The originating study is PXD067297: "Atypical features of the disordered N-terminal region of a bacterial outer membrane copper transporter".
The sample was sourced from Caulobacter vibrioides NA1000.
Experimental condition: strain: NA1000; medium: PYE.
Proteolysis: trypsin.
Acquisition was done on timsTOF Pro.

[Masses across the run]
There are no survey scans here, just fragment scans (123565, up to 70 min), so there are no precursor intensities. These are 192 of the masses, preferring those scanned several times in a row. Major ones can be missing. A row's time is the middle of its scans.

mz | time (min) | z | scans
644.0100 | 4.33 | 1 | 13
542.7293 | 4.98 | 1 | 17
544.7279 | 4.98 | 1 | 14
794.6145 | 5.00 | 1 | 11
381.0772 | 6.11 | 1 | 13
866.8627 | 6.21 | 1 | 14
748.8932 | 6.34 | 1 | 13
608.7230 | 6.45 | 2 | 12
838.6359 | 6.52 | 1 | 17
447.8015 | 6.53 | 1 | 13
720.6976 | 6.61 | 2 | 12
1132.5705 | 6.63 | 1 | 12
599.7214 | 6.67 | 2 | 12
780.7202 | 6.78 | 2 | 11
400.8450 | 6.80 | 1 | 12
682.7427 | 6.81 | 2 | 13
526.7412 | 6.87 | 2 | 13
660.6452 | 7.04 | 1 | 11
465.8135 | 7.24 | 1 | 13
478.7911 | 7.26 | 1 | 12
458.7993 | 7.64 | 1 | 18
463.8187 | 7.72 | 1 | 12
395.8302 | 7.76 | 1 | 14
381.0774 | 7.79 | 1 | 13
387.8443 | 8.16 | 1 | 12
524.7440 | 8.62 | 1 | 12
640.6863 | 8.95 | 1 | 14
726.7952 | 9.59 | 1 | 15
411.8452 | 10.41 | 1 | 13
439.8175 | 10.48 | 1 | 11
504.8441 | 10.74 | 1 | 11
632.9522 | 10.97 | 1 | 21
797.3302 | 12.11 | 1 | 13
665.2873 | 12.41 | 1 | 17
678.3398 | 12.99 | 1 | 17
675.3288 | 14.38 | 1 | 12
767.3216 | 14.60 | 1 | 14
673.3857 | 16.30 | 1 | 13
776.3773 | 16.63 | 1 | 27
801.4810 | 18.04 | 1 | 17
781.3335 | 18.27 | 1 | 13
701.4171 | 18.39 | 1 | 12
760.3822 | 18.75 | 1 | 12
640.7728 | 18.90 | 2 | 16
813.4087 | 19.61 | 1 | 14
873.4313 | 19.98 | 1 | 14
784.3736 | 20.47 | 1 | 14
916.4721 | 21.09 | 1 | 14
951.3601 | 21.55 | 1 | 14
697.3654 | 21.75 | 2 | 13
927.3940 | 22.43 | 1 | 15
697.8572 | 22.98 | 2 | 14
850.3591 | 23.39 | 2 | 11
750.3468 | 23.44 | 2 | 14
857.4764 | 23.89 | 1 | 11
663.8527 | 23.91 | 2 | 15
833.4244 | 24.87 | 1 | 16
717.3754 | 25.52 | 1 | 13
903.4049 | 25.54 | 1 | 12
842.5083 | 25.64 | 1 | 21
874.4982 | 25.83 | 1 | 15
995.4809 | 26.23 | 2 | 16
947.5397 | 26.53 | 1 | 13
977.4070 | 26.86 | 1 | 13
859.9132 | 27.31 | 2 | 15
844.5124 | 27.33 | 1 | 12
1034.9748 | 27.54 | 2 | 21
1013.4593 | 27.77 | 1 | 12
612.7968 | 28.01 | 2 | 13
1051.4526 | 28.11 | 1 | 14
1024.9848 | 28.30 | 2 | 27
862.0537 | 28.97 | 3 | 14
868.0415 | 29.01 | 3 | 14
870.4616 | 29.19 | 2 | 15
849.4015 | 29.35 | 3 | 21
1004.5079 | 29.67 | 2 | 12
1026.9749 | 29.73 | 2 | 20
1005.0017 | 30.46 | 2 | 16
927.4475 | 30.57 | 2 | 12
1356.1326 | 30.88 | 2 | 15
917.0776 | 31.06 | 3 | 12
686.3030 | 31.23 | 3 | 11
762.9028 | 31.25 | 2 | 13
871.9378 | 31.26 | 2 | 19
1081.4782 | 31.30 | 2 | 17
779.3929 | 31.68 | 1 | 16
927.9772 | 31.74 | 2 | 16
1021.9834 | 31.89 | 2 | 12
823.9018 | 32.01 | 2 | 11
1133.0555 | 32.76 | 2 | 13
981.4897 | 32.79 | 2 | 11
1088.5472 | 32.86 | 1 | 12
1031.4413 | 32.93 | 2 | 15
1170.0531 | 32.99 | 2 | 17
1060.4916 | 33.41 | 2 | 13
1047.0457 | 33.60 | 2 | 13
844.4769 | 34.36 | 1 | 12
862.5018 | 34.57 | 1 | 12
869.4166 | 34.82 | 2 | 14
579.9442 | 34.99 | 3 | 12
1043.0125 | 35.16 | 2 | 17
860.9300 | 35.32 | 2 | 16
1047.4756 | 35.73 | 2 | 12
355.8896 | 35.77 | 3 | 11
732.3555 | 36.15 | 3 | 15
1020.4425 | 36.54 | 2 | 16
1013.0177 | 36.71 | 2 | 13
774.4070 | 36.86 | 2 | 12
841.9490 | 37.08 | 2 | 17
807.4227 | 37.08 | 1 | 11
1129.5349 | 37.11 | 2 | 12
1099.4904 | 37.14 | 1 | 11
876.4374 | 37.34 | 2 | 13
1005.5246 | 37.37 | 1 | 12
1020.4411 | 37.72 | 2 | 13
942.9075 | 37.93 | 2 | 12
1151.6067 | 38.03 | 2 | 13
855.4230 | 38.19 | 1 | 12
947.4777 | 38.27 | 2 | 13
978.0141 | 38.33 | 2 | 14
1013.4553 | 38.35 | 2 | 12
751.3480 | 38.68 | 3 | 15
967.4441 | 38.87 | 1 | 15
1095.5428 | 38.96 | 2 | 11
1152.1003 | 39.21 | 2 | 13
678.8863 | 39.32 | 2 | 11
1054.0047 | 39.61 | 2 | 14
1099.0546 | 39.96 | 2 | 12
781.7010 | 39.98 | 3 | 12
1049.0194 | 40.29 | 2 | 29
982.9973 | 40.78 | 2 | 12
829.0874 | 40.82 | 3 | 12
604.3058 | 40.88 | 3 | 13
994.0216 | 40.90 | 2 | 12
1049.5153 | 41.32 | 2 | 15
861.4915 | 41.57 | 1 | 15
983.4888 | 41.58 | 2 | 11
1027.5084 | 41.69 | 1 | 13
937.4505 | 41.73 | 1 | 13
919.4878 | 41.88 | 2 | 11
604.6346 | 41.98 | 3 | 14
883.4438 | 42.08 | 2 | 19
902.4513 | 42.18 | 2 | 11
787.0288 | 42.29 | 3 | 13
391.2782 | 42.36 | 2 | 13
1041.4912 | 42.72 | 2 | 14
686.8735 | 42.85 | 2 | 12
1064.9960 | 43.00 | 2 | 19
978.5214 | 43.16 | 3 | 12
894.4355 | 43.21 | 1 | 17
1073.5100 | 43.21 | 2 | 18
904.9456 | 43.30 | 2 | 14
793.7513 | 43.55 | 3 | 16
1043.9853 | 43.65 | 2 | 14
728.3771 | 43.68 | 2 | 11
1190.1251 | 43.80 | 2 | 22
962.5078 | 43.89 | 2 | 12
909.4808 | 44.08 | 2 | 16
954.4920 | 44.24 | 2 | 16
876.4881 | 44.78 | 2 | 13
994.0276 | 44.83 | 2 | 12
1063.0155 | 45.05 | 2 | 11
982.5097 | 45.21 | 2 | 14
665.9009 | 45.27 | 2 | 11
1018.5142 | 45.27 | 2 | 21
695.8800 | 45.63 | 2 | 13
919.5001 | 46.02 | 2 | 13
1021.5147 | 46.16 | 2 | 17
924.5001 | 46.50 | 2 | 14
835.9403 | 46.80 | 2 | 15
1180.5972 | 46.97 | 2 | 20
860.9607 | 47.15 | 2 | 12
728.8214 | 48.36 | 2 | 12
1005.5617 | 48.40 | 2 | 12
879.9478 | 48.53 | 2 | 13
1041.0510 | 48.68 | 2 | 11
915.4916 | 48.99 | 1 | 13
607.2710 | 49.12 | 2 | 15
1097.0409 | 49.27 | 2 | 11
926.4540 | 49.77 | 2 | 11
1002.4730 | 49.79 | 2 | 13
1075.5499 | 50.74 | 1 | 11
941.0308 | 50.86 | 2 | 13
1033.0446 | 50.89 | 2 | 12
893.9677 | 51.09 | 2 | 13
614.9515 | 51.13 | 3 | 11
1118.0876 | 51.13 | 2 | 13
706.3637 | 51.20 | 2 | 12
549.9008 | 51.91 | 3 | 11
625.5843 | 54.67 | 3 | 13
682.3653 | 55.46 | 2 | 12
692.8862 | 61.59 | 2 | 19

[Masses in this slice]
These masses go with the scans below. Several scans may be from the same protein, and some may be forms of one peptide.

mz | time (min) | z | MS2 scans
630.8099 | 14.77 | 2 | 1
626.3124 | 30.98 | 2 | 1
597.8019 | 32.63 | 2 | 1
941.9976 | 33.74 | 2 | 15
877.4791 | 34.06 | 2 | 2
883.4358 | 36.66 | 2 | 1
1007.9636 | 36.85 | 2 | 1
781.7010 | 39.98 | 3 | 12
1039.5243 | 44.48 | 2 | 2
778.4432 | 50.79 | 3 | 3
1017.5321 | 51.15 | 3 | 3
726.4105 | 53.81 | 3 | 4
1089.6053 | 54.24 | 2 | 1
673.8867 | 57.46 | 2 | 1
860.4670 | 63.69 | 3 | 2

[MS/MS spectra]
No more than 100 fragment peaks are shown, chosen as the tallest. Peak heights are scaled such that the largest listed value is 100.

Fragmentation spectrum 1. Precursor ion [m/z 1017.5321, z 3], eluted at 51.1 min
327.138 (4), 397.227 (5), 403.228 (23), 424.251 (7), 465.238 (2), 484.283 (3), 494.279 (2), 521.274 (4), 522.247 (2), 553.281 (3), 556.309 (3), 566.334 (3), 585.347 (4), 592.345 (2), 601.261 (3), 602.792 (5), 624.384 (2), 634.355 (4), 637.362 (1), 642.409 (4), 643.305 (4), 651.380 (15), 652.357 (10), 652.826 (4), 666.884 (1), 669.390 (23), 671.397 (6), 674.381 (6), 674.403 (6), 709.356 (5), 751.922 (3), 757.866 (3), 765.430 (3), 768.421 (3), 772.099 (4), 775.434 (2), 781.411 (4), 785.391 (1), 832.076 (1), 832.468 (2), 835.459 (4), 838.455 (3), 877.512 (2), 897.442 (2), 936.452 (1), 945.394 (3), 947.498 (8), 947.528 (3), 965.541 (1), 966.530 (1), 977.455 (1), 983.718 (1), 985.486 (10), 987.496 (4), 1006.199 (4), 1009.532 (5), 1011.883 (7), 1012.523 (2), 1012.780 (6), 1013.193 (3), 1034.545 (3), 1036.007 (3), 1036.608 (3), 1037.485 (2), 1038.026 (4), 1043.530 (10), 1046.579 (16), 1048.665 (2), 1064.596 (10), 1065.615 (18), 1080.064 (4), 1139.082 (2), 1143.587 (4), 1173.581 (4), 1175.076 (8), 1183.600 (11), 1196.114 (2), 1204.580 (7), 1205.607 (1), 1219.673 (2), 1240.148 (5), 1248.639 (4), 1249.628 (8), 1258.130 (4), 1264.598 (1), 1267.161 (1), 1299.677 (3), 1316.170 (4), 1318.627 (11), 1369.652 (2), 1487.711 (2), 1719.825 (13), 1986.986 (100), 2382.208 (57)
Candidate: NLLNTLPQAVPGITSNVNNGSNGTATVDLR
Estimated confidence: good, 90%
Protein: TonB-dependent receptor (CCNA_02910, A0A0H3CBS1)
Peak assignments:
ion	m/z
y20	1986.986
y24	2382.208
y3	403.228
b6	669.390
b10-H2O	1046.579
b6-H2O	651.380
y17	1719.825
y13	1318.627
b6-NH3	652.357
y20-NH3^2	985.486
b10	1064.596
y21^2	1043.530
y12	1204.580
y6	674.381
y14^2	709.356
y12^2	602.792
y15-NH3^2	757.866
y4-H2O	484.283
a10	1036.608
y21-H2O^2	1034.545
b5	556.309
b9-H2O	947.528
y9-NH3^2	465.238
y8	832.468
y7	775.434
y19-H2O^2	936.452
b9	965.541

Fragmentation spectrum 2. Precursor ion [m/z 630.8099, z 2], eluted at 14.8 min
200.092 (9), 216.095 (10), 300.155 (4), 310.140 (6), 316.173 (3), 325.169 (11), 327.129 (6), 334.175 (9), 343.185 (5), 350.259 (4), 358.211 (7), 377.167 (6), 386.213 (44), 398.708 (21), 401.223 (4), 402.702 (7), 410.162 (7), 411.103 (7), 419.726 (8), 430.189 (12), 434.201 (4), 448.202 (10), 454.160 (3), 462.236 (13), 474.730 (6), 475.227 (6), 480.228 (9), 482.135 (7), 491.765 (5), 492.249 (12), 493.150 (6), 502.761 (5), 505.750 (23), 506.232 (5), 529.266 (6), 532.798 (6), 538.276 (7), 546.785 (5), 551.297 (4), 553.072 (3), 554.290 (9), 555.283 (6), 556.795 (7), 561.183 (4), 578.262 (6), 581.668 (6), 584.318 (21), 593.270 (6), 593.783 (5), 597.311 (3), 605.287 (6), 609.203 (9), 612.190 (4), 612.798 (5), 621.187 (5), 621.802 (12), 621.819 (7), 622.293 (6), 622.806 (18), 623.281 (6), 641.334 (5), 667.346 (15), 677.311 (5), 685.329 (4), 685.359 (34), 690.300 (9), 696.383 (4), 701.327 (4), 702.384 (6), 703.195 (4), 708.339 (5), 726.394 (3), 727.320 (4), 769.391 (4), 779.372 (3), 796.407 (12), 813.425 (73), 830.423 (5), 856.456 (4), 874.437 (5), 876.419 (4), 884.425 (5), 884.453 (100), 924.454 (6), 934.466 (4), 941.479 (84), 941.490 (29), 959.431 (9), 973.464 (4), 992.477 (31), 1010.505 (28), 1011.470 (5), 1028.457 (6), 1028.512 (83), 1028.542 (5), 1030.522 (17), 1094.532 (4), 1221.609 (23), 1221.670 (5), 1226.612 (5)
Candidate: RQTPTTQAGSVD
Estimated confidence: firm, 99%
Protein: TonB-dependent receptor (CCNA_02910, A0A0H3CBS1)
Peak assignments:
ion	m/z
b8	884.453
b9	941.479
b10	1028.512
b7	813.425
b3	386.213
b6	685.359
b10-H2O	1010.505
b10-H2O^2	505.750
b7-NH3^2	398.708
b5	584.318
b6-H2O	667.346
b9-H2O^2	462.236
y5-H2O	430.189
parent-H2O^2	621.802
b7-NH3	796.407
y5	448.202
b6-H2O^2	334.175
y10-NH3	959.431
parent-NH3^2	622.293
y4	377.167
b11-H2O^2	555.283
b9-NH3	924.454
b6^2	343.185
b10-NH3	1011.470
y7	677.311
internal TPT	300.155

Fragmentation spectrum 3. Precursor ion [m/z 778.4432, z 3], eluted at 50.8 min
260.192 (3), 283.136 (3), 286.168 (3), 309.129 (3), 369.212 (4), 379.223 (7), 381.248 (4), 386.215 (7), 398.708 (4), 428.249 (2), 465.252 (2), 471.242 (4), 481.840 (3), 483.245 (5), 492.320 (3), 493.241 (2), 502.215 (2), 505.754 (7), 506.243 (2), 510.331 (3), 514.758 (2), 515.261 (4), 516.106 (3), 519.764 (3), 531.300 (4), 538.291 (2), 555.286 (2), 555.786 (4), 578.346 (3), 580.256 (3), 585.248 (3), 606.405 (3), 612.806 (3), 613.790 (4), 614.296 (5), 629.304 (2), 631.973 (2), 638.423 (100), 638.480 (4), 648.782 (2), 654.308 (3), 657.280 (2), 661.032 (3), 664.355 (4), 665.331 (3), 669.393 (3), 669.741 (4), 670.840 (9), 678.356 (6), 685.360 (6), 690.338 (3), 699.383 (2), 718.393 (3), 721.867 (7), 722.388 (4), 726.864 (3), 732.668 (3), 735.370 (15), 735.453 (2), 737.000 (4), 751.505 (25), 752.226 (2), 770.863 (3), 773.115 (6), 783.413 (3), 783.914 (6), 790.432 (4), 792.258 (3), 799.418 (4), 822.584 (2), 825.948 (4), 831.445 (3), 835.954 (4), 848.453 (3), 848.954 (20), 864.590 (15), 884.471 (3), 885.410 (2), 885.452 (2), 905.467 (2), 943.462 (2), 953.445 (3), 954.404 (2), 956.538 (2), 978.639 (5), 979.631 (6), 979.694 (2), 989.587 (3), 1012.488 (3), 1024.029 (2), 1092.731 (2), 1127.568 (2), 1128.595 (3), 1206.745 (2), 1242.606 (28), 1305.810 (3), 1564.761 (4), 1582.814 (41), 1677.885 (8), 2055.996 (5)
Candidate: RQTPTTQAGSVDLNLIPPALIK
Estimated confidence: firm, 99%
Protein: TonB-dependent receptor (CCNA_02910, A0A0H3CBS1)
Peak assignments:
ion	m/z
y6	638.423
b15	1582.814
b12	1242.606
y7	751.505
b14^2	735.370
y8	864.590
b16-H2O	1677.885
b3	386.215
b10-H2O^2	505.754
b6	685.360
y9	978.639
b9^2	471.242
b12-H2O^2	612.806
y12	1305.810
internal PPALI	492.320
b16^2	848.453
b10^2	514.758
b11-H2O^2	555.286
y11	1206.745
b10-NH3^2	506.243
b11	1127.568
b4-H2O	465.252

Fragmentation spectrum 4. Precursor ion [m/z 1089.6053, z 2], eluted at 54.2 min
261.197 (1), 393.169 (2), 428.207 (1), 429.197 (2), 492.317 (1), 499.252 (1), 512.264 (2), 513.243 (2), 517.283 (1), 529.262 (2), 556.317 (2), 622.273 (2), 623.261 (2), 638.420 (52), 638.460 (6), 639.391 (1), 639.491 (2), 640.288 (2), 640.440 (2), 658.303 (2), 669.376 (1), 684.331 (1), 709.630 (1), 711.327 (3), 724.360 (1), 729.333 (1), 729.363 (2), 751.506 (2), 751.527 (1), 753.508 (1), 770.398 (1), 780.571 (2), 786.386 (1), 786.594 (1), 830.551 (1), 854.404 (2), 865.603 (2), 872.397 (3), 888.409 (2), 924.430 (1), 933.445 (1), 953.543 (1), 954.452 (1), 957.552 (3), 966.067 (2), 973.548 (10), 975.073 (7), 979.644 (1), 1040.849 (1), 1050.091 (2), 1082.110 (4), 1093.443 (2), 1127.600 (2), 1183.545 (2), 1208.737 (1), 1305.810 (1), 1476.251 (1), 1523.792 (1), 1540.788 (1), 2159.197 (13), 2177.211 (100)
Against scan 3, this peptide measures about 155.11 Da lighter. Shared peaks include scan 3's y6, y7 and y12.
Candidate: QTPTTQ[Deamidated]AGSVDLNLIPPALIK
Estimated confidence: fair, 75%
Other possibilities: Q[Deamidated]TPTTQAGSVDLNLIPPALIK (speculative, 10%)
Protein: TonB-dependent receptor (CCNA_02910, A0A0H3CBS1)
Peak assignments, assuming the first:
ion	m/z
y6	638.420
b7-H2O	711.327
y7	751.506
b5	529.262
internal PTTQ[Deamidated]	429.197
b6	658.303
b12-NH3	1183.545
b6-H2O	640.288
b15	1540.788
b7	729.333
b10-H2O	954.452
internal PPALI	492.317
b4	428.207
y12	1305.810

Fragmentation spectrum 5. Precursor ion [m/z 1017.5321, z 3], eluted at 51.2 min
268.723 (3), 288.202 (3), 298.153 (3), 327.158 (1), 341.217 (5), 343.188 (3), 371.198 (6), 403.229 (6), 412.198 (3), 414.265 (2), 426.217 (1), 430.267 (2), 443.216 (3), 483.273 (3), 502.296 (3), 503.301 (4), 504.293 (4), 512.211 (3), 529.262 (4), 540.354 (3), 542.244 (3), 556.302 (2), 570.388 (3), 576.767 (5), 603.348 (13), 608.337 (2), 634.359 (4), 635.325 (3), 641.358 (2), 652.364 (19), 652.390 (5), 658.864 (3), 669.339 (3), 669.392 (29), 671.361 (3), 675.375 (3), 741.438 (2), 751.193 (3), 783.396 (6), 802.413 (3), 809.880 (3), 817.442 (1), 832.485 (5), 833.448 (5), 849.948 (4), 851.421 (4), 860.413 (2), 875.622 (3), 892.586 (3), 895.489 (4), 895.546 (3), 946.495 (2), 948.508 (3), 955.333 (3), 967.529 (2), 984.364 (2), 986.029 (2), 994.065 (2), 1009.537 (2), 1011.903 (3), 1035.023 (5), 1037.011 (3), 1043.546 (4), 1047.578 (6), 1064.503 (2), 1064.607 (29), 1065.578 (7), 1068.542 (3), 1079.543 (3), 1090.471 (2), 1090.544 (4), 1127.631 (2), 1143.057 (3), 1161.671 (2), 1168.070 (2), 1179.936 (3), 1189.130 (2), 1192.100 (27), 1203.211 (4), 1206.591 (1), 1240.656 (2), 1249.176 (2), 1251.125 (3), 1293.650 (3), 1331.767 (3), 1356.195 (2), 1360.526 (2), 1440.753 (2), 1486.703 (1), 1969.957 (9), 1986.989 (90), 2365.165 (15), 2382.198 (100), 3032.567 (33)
Same precursor as scan 1 and at about the same time. Shared peaks include that scan's b5, b6, b10, y3, y20 and y24.
Candidate: NLLNTLPQAVPGITSNVNNGSNGTATVDLR
Estimated confidence: firm, 99%
Protein: TonB-dependent receptor (CCNA_02910, A0A0H3CBS1)
Peak assignments:
ion	m/z
y24	2382.198
y20	1986.989
b10	1064.607
b6	669.392
b6-NH3	652.364
y24-NH3	2365.165
y5	603.348
y20-NH3	1969.957
y3	403.229
b10-NH3	1047.578
b3	341.217
y21-NH3^2	1035.023
y11	1090.544
y16^2	809.880
y2	288.202
b9-NH3	948.508
y4	502.296
b13	1331.767
y17^2	860.413
b11	1161.671
b5	556.302
y9	946.495

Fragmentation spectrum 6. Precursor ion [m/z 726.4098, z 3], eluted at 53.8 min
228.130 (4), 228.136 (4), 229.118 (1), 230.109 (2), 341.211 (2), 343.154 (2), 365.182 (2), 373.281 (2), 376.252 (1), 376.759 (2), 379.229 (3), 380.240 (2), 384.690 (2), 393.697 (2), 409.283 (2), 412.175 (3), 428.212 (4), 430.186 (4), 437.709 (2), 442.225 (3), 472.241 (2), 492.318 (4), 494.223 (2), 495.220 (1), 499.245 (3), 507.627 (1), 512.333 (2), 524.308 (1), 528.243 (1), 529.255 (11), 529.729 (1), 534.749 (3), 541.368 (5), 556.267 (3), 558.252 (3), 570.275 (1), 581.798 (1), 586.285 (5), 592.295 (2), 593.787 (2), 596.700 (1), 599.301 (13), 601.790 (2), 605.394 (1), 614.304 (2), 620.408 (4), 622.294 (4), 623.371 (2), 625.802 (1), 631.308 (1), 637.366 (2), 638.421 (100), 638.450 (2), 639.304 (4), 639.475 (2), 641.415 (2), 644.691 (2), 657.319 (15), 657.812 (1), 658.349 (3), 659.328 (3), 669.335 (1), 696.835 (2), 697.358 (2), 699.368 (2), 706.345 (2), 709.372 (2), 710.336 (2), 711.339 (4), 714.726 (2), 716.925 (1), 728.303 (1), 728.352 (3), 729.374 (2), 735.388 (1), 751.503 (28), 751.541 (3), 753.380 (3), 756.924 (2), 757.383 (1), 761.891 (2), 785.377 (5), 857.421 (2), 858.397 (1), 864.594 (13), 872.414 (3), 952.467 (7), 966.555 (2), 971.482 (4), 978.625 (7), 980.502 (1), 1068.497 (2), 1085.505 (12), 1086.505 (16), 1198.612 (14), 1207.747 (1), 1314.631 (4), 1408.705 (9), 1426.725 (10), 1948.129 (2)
Compared with scan 3, this peptide measures about 156.10 Da lighter. Shared peaks include that scan's y6, y7, y8 and y9. Moved by the same mass: scan 3's b3 to 230.109 (b2 here), b6 to 529.255 (b5 here), b11 to 971.482 (b10 here), b12 to 1086.505 (b11 here), b15 to 1426.725 (b14 here).
Candidate: QTPTTQAGSVDLNLIPPALIK
Estimated confidence: firm, 99%
Protein: TonB-dependent receptor (CCNA_02910, A0A0H3CBS1)
Peak assignments:
ion	m/z
y6	638.421
y7	751.503
b11	1086.505
b6	657.319
y8	864.594
b5	529.255
b14	1426.725
b14-H2O	1408.705
y9	978.625
b8	785.377
y5	541.368
b10	971.482
b6-H2O	639.304
internal PPALI	492.318
b4	428.212
b7-NH3	711.339
b7	728.352
b9	872.414
internal PTTQAG	556.267
internal VDLN	442.225
b7-H2O	710.336
y3	373.281
y19	1948.129
b11-H2O	1068.497
b2	230.109
y7^2	376.252
internal DL	229.118
y14-NH3^2	716.925
a8	757.383

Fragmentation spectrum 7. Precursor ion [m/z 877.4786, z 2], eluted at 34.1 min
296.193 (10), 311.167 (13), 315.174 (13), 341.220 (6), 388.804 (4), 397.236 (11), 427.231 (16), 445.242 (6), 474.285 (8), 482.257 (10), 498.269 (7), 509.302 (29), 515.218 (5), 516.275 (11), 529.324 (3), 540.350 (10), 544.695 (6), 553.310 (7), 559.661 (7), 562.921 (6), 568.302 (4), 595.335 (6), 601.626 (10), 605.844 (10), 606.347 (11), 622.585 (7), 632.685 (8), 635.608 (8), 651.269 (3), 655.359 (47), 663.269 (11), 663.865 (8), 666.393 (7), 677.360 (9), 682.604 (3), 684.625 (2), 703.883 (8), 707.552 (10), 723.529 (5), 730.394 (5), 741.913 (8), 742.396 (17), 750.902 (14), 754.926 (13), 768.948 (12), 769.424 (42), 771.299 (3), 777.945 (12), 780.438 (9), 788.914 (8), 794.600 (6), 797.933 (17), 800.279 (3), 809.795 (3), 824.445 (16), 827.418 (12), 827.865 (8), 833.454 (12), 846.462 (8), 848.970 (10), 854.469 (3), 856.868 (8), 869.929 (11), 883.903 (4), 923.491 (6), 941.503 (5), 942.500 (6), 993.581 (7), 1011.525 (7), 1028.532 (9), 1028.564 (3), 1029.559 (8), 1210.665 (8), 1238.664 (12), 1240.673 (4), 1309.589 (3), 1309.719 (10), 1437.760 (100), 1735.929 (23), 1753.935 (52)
Candidate: IARPDLTSSSPIAQVGAA
Estimated confidence: good, 90%
Protein: TonB-dependent receptor (CCNA_02910, A0A0H3CBS1)
Peak assignments:
ion	m/z
b14	1437.760
parent	1753.935
b13^2	655.359
b17-NH3^2	824.445
b12	1238.664
y6	516.275
b13	1309.719
b10	1028.532
b16-NH3^2	788.914
b5	553.310
b6	666.393
b10-NH3	1011.525
b9-H2O	923.491
y5	445.242
b9	941.503
b8	854.469

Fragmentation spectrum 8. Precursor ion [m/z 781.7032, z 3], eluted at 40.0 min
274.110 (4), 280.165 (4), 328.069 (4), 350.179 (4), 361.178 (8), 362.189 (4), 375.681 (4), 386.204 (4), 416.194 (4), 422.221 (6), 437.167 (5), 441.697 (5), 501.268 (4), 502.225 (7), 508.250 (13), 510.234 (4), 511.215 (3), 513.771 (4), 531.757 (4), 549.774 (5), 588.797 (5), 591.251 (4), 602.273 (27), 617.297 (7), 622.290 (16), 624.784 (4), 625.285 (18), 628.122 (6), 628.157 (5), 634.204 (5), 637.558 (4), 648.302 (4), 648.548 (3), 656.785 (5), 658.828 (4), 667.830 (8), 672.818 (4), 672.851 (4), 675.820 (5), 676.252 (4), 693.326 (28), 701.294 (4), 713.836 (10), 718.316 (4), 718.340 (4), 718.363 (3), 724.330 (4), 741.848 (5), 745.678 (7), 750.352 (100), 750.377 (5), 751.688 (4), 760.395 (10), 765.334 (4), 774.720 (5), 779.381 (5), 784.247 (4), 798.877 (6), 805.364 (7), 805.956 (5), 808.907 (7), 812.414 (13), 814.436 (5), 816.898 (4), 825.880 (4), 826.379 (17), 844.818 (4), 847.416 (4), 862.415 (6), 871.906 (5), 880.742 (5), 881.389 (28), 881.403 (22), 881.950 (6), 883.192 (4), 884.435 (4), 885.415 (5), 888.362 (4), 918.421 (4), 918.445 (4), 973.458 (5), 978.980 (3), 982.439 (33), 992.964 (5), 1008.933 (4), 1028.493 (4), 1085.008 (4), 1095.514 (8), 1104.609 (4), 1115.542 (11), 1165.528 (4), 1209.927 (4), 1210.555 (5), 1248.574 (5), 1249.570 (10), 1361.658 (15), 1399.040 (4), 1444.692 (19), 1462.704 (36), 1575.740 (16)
Candidate: TDKGEAPIYSADLTMGANFADR
Estimated confidence: firm, 99%
Protein: TonB-dependent receptor (CCNA_02910, A0A0H3CBS1)
Peak assignments:
ion	m/z
y7	750.352
b14	1462.704
y9	982.439
y6	693.326
y8	881.389
b6	602.273
b14-H2O	1444.692
y5	622.290
b15-H2O	1575.740
b13	1361.658
b8	812.414
y4	508.250
b11-H2O	1115.542
y3	361.178
y10	1095.514
y16-H2O^2	862.415
internal YSAD	437.167
y11	1210.555
b12	1248.574
y13-H2O^2	675.820
b18^2	918.421
b10^2	531.757
b21^2	1085.008
y7^2	375.681
b12^2	624.784
internal KGEA	386.204
b13-NH3^2	672.818
b16^2	825.880
b16-H2O^2	816.898

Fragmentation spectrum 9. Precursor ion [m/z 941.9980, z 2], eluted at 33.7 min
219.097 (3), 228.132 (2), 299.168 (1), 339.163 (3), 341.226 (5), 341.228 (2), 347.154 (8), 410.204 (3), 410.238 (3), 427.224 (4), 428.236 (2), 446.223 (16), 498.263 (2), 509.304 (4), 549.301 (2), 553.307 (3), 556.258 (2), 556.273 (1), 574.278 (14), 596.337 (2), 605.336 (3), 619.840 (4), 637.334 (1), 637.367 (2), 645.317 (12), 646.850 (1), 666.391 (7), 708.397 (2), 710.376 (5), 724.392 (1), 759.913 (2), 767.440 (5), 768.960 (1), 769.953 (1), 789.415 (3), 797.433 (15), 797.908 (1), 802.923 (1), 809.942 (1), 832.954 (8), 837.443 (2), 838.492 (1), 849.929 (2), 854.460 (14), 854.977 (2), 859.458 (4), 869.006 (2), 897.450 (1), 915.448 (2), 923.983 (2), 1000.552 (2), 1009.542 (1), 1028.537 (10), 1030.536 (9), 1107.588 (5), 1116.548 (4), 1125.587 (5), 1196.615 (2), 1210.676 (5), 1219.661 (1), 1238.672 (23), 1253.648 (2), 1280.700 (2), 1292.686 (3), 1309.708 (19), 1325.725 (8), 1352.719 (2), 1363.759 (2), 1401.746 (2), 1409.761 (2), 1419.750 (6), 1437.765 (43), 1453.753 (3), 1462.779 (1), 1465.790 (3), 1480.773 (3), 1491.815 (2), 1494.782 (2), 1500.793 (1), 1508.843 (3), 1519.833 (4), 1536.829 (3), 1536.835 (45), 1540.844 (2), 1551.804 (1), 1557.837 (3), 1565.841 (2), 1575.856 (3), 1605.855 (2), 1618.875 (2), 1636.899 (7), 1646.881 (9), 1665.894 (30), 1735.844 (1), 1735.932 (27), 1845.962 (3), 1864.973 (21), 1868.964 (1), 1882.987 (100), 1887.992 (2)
Relative to scan 7, this peptide measures about 129.04 Da heavier. The peaks in common include that scan's b5, b6, b8, b10, b12, b13 and b14. Shifted by that mass: scan 7's y5 to 574.278 (y6 here), y6 to 645.317 (y7 here).
Candidate: IARPDLTSSSPIAQVGAAE
Estimated confidence: firm, 99%
Protein: TonB-dependent receptor (CCNA_02910, A0A0H3CBS1)
Peak assignments:
ion	m/z
parent	1882.987
b15	1536.835
b14	1437.765
b18	1735.932
b12	1238.672
b13	1309.708
y5	446.223
b16^2	797.433
b8	854.460
y6	574.278
y7	645.317
b10	1028.537
b17-H2O	1646.881
y4	347.154
b17^2	832.954
b6	666.391
b14-H2O	1419.750
b7	767.440
b11-H2O	1107.588
a12	1210.676
b14-H2O^2	710.376
b11	1125.587
b12^2	619.840
b18-H2O^2	859.458
y12	1116.548
internal PIAQV	509.304
a15	1508.843
internal PIAQ	410.238
b16-H2O	1575.856
y2	219.097
b5	553.307
b13-NH3	1292.686
y17^2	849.929
b3	341.228
b8-NH3	837.443
internal QV	228.132
b15-H2O^2	759.913
b13-NH3^2	646.850
y6-H2O	556.273

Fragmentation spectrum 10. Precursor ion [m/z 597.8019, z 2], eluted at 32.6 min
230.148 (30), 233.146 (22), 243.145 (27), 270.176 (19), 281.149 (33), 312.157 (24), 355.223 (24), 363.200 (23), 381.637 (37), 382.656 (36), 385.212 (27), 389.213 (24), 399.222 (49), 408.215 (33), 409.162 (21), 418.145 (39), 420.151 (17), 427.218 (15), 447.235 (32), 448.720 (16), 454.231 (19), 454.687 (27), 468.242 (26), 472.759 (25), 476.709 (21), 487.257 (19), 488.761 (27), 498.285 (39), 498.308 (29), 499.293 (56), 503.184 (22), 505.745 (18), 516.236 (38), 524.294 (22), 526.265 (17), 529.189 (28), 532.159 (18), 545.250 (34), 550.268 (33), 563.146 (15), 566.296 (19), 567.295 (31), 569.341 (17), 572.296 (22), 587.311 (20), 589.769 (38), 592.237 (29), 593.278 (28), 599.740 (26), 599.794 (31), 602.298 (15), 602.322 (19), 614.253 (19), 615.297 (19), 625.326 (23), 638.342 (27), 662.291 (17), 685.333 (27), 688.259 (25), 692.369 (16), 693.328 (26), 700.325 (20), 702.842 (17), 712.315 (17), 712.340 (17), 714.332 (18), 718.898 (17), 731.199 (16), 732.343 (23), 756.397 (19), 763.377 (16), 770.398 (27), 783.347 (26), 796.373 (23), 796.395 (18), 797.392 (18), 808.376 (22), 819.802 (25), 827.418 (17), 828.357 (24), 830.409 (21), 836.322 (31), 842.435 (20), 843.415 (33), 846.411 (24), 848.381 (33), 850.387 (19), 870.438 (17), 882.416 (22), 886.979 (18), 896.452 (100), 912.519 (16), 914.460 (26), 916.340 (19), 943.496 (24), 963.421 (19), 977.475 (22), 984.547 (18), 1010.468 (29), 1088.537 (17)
Candidate: AIDVVSGGGSAVY
Estimated confidence: tentative, 60%
Protein: TonB-dependent receptor (CCNA_02910, A0A0H3CBS1), if the peptide is right
Peak assignments:
ion	m/z
b11-H2O	896.452
b4	399.222
b5	498.285
b10	843.415
y2	281.149
y11	1010.468
b11	914.460
y9	796.373
b9	756.397

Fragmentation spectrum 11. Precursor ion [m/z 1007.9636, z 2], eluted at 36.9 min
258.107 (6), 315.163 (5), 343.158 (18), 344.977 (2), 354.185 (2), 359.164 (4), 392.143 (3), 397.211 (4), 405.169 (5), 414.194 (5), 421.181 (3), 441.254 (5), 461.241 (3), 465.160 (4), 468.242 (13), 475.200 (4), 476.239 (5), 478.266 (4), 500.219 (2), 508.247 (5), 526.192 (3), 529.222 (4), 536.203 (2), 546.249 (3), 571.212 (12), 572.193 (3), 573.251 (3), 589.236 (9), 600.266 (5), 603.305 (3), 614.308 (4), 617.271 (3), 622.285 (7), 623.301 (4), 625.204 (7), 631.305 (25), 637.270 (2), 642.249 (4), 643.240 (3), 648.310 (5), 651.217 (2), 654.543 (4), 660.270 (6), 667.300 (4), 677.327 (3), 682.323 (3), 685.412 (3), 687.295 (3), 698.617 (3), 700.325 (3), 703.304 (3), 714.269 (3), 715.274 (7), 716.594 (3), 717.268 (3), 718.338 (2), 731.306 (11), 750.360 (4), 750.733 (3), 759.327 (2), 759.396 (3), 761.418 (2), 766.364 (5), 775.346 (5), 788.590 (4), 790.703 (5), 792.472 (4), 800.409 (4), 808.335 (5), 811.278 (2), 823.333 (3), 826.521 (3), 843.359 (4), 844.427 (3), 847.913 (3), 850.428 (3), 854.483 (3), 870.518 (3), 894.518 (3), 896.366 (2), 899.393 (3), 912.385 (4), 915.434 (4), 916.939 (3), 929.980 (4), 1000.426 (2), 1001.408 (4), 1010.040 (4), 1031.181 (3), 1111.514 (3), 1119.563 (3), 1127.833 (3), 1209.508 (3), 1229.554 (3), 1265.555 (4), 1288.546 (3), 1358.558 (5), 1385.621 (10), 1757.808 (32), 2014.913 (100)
Candidate: GEAPIYSADLTM[Oxidation]GANFADR
Estimated confidence: good, 90%
Protein: TonB-dependent receptor (CCNA_02910, A0A0H3CBS1)
Peak assignments:
ion	m/z
parent	2014.913
y16	1757.808
b6	631.305
b5	468.242
y5	622.285
b3	258.107
y4	508.247
b12	1265.555
a6	603.305
b7-H2O	700.325
y10	1111.514
y11-NH3	1209.508
b7	718.338

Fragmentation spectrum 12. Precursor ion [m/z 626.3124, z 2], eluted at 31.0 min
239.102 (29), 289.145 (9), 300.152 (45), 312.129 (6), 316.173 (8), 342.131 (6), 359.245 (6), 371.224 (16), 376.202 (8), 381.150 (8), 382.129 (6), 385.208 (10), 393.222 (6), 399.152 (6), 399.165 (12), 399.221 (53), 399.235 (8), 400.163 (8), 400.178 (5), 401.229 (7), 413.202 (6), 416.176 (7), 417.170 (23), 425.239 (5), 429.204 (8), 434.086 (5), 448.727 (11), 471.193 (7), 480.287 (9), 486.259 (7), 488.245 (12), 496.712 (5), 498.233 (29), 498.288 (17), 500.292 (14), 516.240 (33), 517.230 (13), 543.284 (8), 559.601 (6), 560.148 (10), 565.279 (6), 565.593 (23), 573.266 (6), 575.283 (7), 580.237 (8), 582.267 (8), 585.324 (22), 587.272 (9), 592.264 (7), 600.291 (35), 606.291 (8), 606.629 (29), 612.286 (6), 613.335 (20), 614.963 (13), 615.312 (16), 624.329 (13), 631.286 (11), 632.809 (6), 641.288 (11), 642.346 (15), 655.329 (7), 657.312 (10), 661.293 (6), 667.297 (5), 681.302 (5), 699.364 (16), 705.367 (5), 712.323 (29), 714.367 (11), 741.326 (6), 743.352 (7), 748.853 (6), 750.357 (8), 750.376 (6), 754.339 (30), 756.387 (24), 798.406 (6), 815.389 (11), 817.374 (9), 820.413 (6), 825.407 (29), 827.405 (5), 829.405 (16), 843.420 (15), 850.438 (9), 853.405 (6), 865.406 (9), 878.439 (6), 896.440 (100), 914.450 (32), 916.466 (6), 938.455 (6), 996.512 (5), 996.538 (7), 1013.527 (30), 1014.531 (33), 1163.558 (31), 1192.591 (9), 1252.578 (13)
Candidate: AIDVVSGGGSAVYG
Estimated confidence: firm, 99%
Protein: TonB-dependent receptor (CCNA_02910, A0A0H3CBS1)
Peak assignments:
ion	m/z
b11-H2O	896.440
b4	399.221
b3	300.152
b12 M+1	1014.531
b11	914.450
y9	754.339
b12	1013.527
y2	239.102
b10-H2O	825.407
b9	756.387
b6	585.324
b5	498.288
b8	699.364
b10	843.420
b7	642.346
b7-H2O	624.329
b5-H2O	480.287
y7-H2O	592.264
y10	853.405
y8	667.297

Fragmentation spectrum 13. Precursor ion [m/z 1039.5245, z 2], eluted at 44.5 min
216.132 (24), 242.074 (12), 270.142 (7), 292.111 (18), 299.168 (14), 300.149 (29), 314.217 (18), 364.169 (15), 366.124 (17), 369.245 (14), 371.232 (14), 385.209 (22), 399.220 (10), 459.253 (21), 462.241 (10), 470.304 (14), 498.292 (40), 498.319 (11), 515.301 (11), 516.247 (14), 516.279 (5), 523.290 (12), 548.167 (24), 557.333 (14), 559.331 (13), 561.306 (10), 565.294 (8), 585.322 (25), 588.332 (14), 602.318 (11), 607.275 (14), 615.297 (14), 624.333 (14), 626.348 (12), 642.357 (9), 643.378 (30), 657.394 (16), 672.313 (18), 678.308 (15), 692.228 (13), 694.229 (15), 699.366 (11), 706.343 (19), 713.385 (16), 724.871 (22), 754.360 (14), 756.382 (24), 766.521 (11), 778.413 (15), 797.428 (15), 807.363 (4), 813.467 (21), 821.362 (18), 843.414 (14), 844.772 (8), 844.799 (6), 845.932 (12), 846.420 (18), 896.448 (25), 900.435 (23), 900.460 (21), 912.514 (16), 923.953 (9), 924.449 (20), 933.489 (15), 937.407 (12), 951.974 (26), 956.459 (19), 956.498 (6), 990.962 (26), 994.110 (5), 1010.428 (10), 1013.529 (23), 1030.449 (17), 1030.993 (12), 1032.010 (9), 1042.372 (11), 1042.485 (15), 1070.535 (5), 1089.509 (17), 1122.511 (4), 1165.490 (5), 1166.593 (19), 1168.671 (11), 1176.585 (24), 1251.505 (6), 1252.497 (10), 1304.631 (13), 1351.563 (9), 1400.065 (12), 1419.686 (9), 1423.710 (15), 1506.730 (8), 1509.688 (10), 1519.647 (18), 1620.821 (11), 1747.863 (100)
Relative to scan 12, the neutral mass is about 826.42 Da heavier. Shared peaks include scan 12's b4, b5, b6, b7, b8, b9, b10 and b12.
Candidate: AIDVVSGGGSAVYGSDAIAGVVN
Estimated confidence: firm, 99%
Protein: TonB-dependent receptor (CCNA_02910, A0A0H3CBS1)
Peak assignments:
ion	m/z
b20	1747.863
b5	498.292
y7	643.378
b6	585.322
b11-H2O	896.448
b9	756.382
b13	1176.585
b12	1013.529
y5	459.253
b10	843.414
b7-H2O	624.333
y14-H2O	1304.631
y7-NH3	626.348
parent-NH3^2	1030.993
b8	699.366
b4	399.220
b7	642.357
y16-NH3	1419.686
b17	1506.730

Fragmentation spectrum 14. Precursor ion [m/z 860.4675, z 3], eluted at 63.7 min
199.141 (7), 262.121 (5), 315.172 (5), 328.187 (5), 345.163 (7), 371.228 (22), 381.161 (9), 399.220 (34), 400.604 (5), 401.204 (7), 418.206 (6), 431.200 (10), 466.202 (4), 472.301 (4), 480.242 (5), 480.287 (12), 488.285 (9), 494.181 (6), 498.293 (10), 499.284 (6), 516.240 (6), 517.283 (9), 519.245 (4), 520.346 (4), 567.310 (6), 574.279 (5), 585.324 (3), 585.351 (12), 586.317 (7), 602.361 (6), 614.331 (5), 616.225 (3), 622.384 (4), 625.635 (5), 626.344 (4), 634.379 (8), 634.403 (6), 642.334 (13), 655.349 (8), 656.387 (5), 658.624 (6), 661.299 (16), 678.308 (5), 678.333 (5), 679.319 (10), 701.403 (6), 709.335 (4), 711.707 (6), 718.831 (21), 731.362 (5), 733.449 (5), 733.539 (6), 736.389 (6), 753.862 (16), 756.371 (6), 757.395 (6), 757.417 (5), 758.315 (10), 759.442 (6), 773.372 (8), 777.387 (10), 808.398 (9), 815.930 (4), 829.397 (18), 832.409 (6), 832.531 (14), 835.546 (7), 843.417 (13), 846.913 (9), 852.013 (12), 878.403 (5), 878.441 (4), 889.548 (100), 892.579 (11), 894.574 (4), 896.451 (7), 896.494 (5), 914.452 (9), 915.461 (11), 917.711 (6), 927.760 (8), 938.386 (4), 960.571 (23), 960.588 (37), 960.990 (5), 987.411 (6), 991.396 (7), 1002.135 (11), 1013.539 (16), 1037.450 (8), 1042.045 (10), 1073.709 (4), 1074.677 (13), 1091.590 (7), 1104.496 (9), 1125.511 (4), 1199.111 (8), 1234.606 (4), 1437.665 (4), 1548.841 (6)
Against scan 13, this peptide measures about 501.35 Da heavier. The peaks in common include that scan's b4, b5, b6, b10 and b12. Shifted by that mass: that scan's y5 to 960.588 (y9 here).
Candidate: AIDVVSGGGSAVYGSDAIAGVVNFILK
Estimated confidence: good, 90%
Protein: TonB-dependent receptor (CCNA_02910, A0A0H3CBS1)
Peak assignments:
ion	m/z
y8	889.548
y9	960.588
b4	399.220
a4	371.228
b12	1013.539
y7	832.531
b10	843.417
b7	642.334
b5-H2O	480.287
b5	498.293
internal NFIL	488.285
b11	914.452
internal DVVS	401.204
b11-H2O	896.451
b6-H2O	567.310
y5	634.403
y15-H2O	1548.841
internal IDV	328.187
y20-NH3^2	960.990
y6	733.449
y4	520.346
b6	585.324

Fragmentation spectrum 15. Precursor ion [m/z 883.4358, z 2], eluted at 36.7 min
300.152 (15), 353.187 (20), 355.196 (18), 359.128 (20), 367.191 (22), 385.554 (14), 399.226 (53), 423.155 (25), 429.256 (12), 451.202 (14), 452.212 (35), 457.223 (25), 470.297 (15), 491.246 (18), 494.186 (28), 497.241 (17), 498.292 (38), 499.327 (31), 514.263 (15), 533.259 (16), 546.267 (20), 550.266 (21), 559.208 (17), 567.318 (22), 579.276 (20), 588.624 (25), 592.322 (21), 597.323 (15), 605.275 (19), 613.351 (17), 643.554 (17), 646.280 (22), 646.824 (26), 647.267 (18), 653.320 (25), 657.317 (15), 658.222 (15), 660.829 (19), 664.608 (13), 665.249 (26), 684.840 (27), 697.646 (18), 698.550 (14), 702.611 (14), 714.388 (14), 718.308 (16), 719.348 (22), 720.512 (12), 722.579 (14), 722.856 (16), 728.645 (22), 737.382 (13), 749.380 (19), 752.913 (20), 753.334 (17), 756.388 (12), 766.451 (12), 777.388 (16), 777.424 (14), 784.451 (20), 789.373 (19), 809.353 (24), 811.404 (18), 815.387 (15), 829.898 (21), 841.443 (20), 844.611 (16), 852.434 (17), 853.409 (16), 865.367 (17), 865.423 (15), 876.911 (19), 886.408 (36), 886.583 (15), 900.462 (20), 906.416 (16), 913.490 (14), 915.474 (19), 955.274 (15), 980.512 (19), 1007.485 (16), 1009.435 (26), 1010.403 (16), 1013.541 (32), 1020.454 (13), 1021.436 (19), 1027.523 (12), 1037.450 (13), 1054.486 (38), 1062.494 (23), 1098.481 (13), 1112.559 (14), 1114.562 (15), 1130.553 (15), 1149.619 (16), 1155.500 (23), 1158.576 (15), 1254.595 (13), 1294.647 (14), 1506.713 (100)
Compared with scan 13, the neutral mass is about 312.18 Da lighter. Recurring here: that scan's b4, b5, b9, b12 and b17.
Candidate: AIDVVSGGGSAVYGSDAIAG
Estimated confidence: fair, 70%
Protein: TonB-dependent receptor (CCNA_02910, A0A0H3CBS1), if the peptide is right
Peak assignments:
ion	m/z
b17	1506.713
b4	399.226
b5	498.292
b12	1013.541
b6-H2O	567.318
y8	753.334
y6	533.259
a5	470.297
b13-H2O	1158.576
b3	300.152
b9	756.388

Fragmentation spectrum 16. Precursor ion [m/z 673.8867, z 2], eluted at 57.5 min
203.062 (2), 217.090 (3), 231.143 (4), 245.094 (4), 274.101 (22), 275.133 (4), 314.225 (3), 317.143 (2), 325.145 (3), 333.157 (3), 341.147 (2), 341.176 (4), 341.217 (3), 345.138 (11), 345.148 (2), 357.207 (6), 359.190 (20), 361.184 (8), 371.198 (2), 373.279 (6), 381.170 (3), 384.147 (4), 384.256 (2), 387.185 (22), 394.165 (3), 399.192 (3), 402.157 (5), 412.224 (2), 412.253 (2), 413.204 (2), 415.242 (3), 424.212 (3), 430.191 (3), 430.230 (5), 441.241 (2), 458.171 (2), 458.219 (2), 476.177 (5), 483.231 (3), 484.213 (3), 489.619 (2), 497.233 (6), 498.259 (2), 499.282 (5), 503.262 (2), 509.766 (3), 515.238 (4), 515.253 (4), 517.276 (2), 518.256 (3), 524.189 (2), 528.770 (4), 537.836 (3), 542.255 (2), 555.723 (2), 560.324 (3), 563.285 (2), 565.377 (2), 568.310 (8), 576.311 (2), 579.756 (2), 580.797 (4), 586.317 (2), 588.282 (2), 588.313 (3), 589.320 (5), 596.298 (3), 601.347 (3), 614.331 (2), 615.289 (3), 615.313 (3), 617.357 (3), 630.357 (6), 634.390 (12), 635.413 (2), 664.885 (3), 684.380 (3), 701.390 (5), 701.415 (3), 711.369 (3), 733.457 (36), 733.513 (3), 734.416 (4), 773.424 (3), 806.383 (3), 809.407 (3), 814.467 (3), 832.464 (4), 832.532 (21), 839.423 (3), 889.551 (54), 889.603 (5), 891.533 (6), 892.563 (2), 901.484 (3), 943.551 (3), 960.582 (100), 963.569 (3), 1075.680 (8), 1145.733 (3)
Compared with scan 14, the neutral mass is about 1232.62 Da lighter. Shared peaks include that scan's y5, y6, y7, y8 and y9.
Candidate: SDAIAGVVNFILK
Estimated confidence: firm, 99%
Protein: TonB-dependent receptor (CCNA_02910, A0A0H3CBS1)
Peak assignments:
ion	m/z
y9	960.582
y8	889.551
y6	733.457
b3	274.101
b4	387.185
y7	832.532
a4	359.190
y5	634.390
internal VNF	361.184
b6-H2O	497.233
y3	373.279
a5	430.230
b6	515.238
internal IAGV	341.217
y9-NH3	943.551
b7-H2O	596.298
parent-H2O^2	664.885
y5-NH3	617.357
b9-H2O	809.407
b2	203.062
b5	458.219

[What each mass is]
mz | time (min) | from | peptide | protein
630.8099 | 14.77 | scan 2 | RQTPTTQAGSVD | TonB-dependent receptor (A0A0H3CBS1)
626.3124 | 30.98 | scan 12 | AIDVVSGGGSAVYG | TonB-dependent receptor (A0A0H3CBS1)
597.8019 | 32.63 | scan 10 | AIDVVSGGGSAVY (uncertain) | TonB-dependent receptor (A0A0H3CBS1), if the peptide is right
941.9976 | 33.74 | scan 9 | IARPDLTSSSPIAQVGAAE | TonB-dependent receptor (A0A0H3CBS1)
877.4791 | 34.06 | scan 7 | IARPDLTSSSPIAQVGAA | TonB-dependent receptor (A0A0H3CBS1)
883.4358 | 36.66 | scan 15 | AIDVVSGGGSAVYGSDAIAG (uncertain) | TonB-dependent receptor (A0A0H3CBS1), if the peptide is right
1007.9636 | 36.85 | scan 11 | GEAPIYSADLTM[Oxidation]GANFADR | TonB-dependent receptor (A0A0H3CBS1)
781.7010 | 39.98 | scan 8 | TDKGEAPIYSADLTMGANFADR | TonB-dependent receptor (A0A0H3CBS1)
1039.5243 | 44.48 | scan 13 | AIDVVSGGGSAVYGSDAIAGVVN | TonB-dependent receptor (A0A0H3CBS1)
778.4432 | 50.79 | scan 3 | RQTPTTQAGSVDLNLIPPALIK | TonB-dependent receptor (A0A0H3CBS1)
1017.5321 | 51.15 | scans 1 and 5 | NLLNTLPQAVPGITSNVNNGSNGTATVDLR | TonB-dependent receptor (A0A0H3CBS1)
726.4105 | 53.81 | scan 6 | QTPTTQAGSVDLNLIPPALIK | TonB-dependent receptor (A0A0H3CBS1)
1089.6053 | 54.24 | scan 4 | QTPTTQ[Deamidated]AGSVDLNLIPPALIK (site uncertain) | TonB-dependent receptor (A0A0H3CBS1)
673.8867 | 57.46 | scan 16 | SDAIAGVVNFILK | TonB-dependent receptor (A0A0H3CBS1)
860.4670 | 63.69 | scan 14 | AIDVVSGGGSAVYGSDAIAGVVNFILK | TonB-dependent receptor (A0A0H3CBS1)

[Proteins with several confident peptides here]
- Scans 1, 2, 3, 4, 5, 6, 7, 8, 9, 11, 12, 13, 14 and 16: 12 peptides of TonB-dependent receptor (CCNA_02910, A0A0H3CBS1). These scans cover residues 48-66, 77-106, 121-169 and 184-205 of its 979 residues. Scans 10 and 15 may belong here too.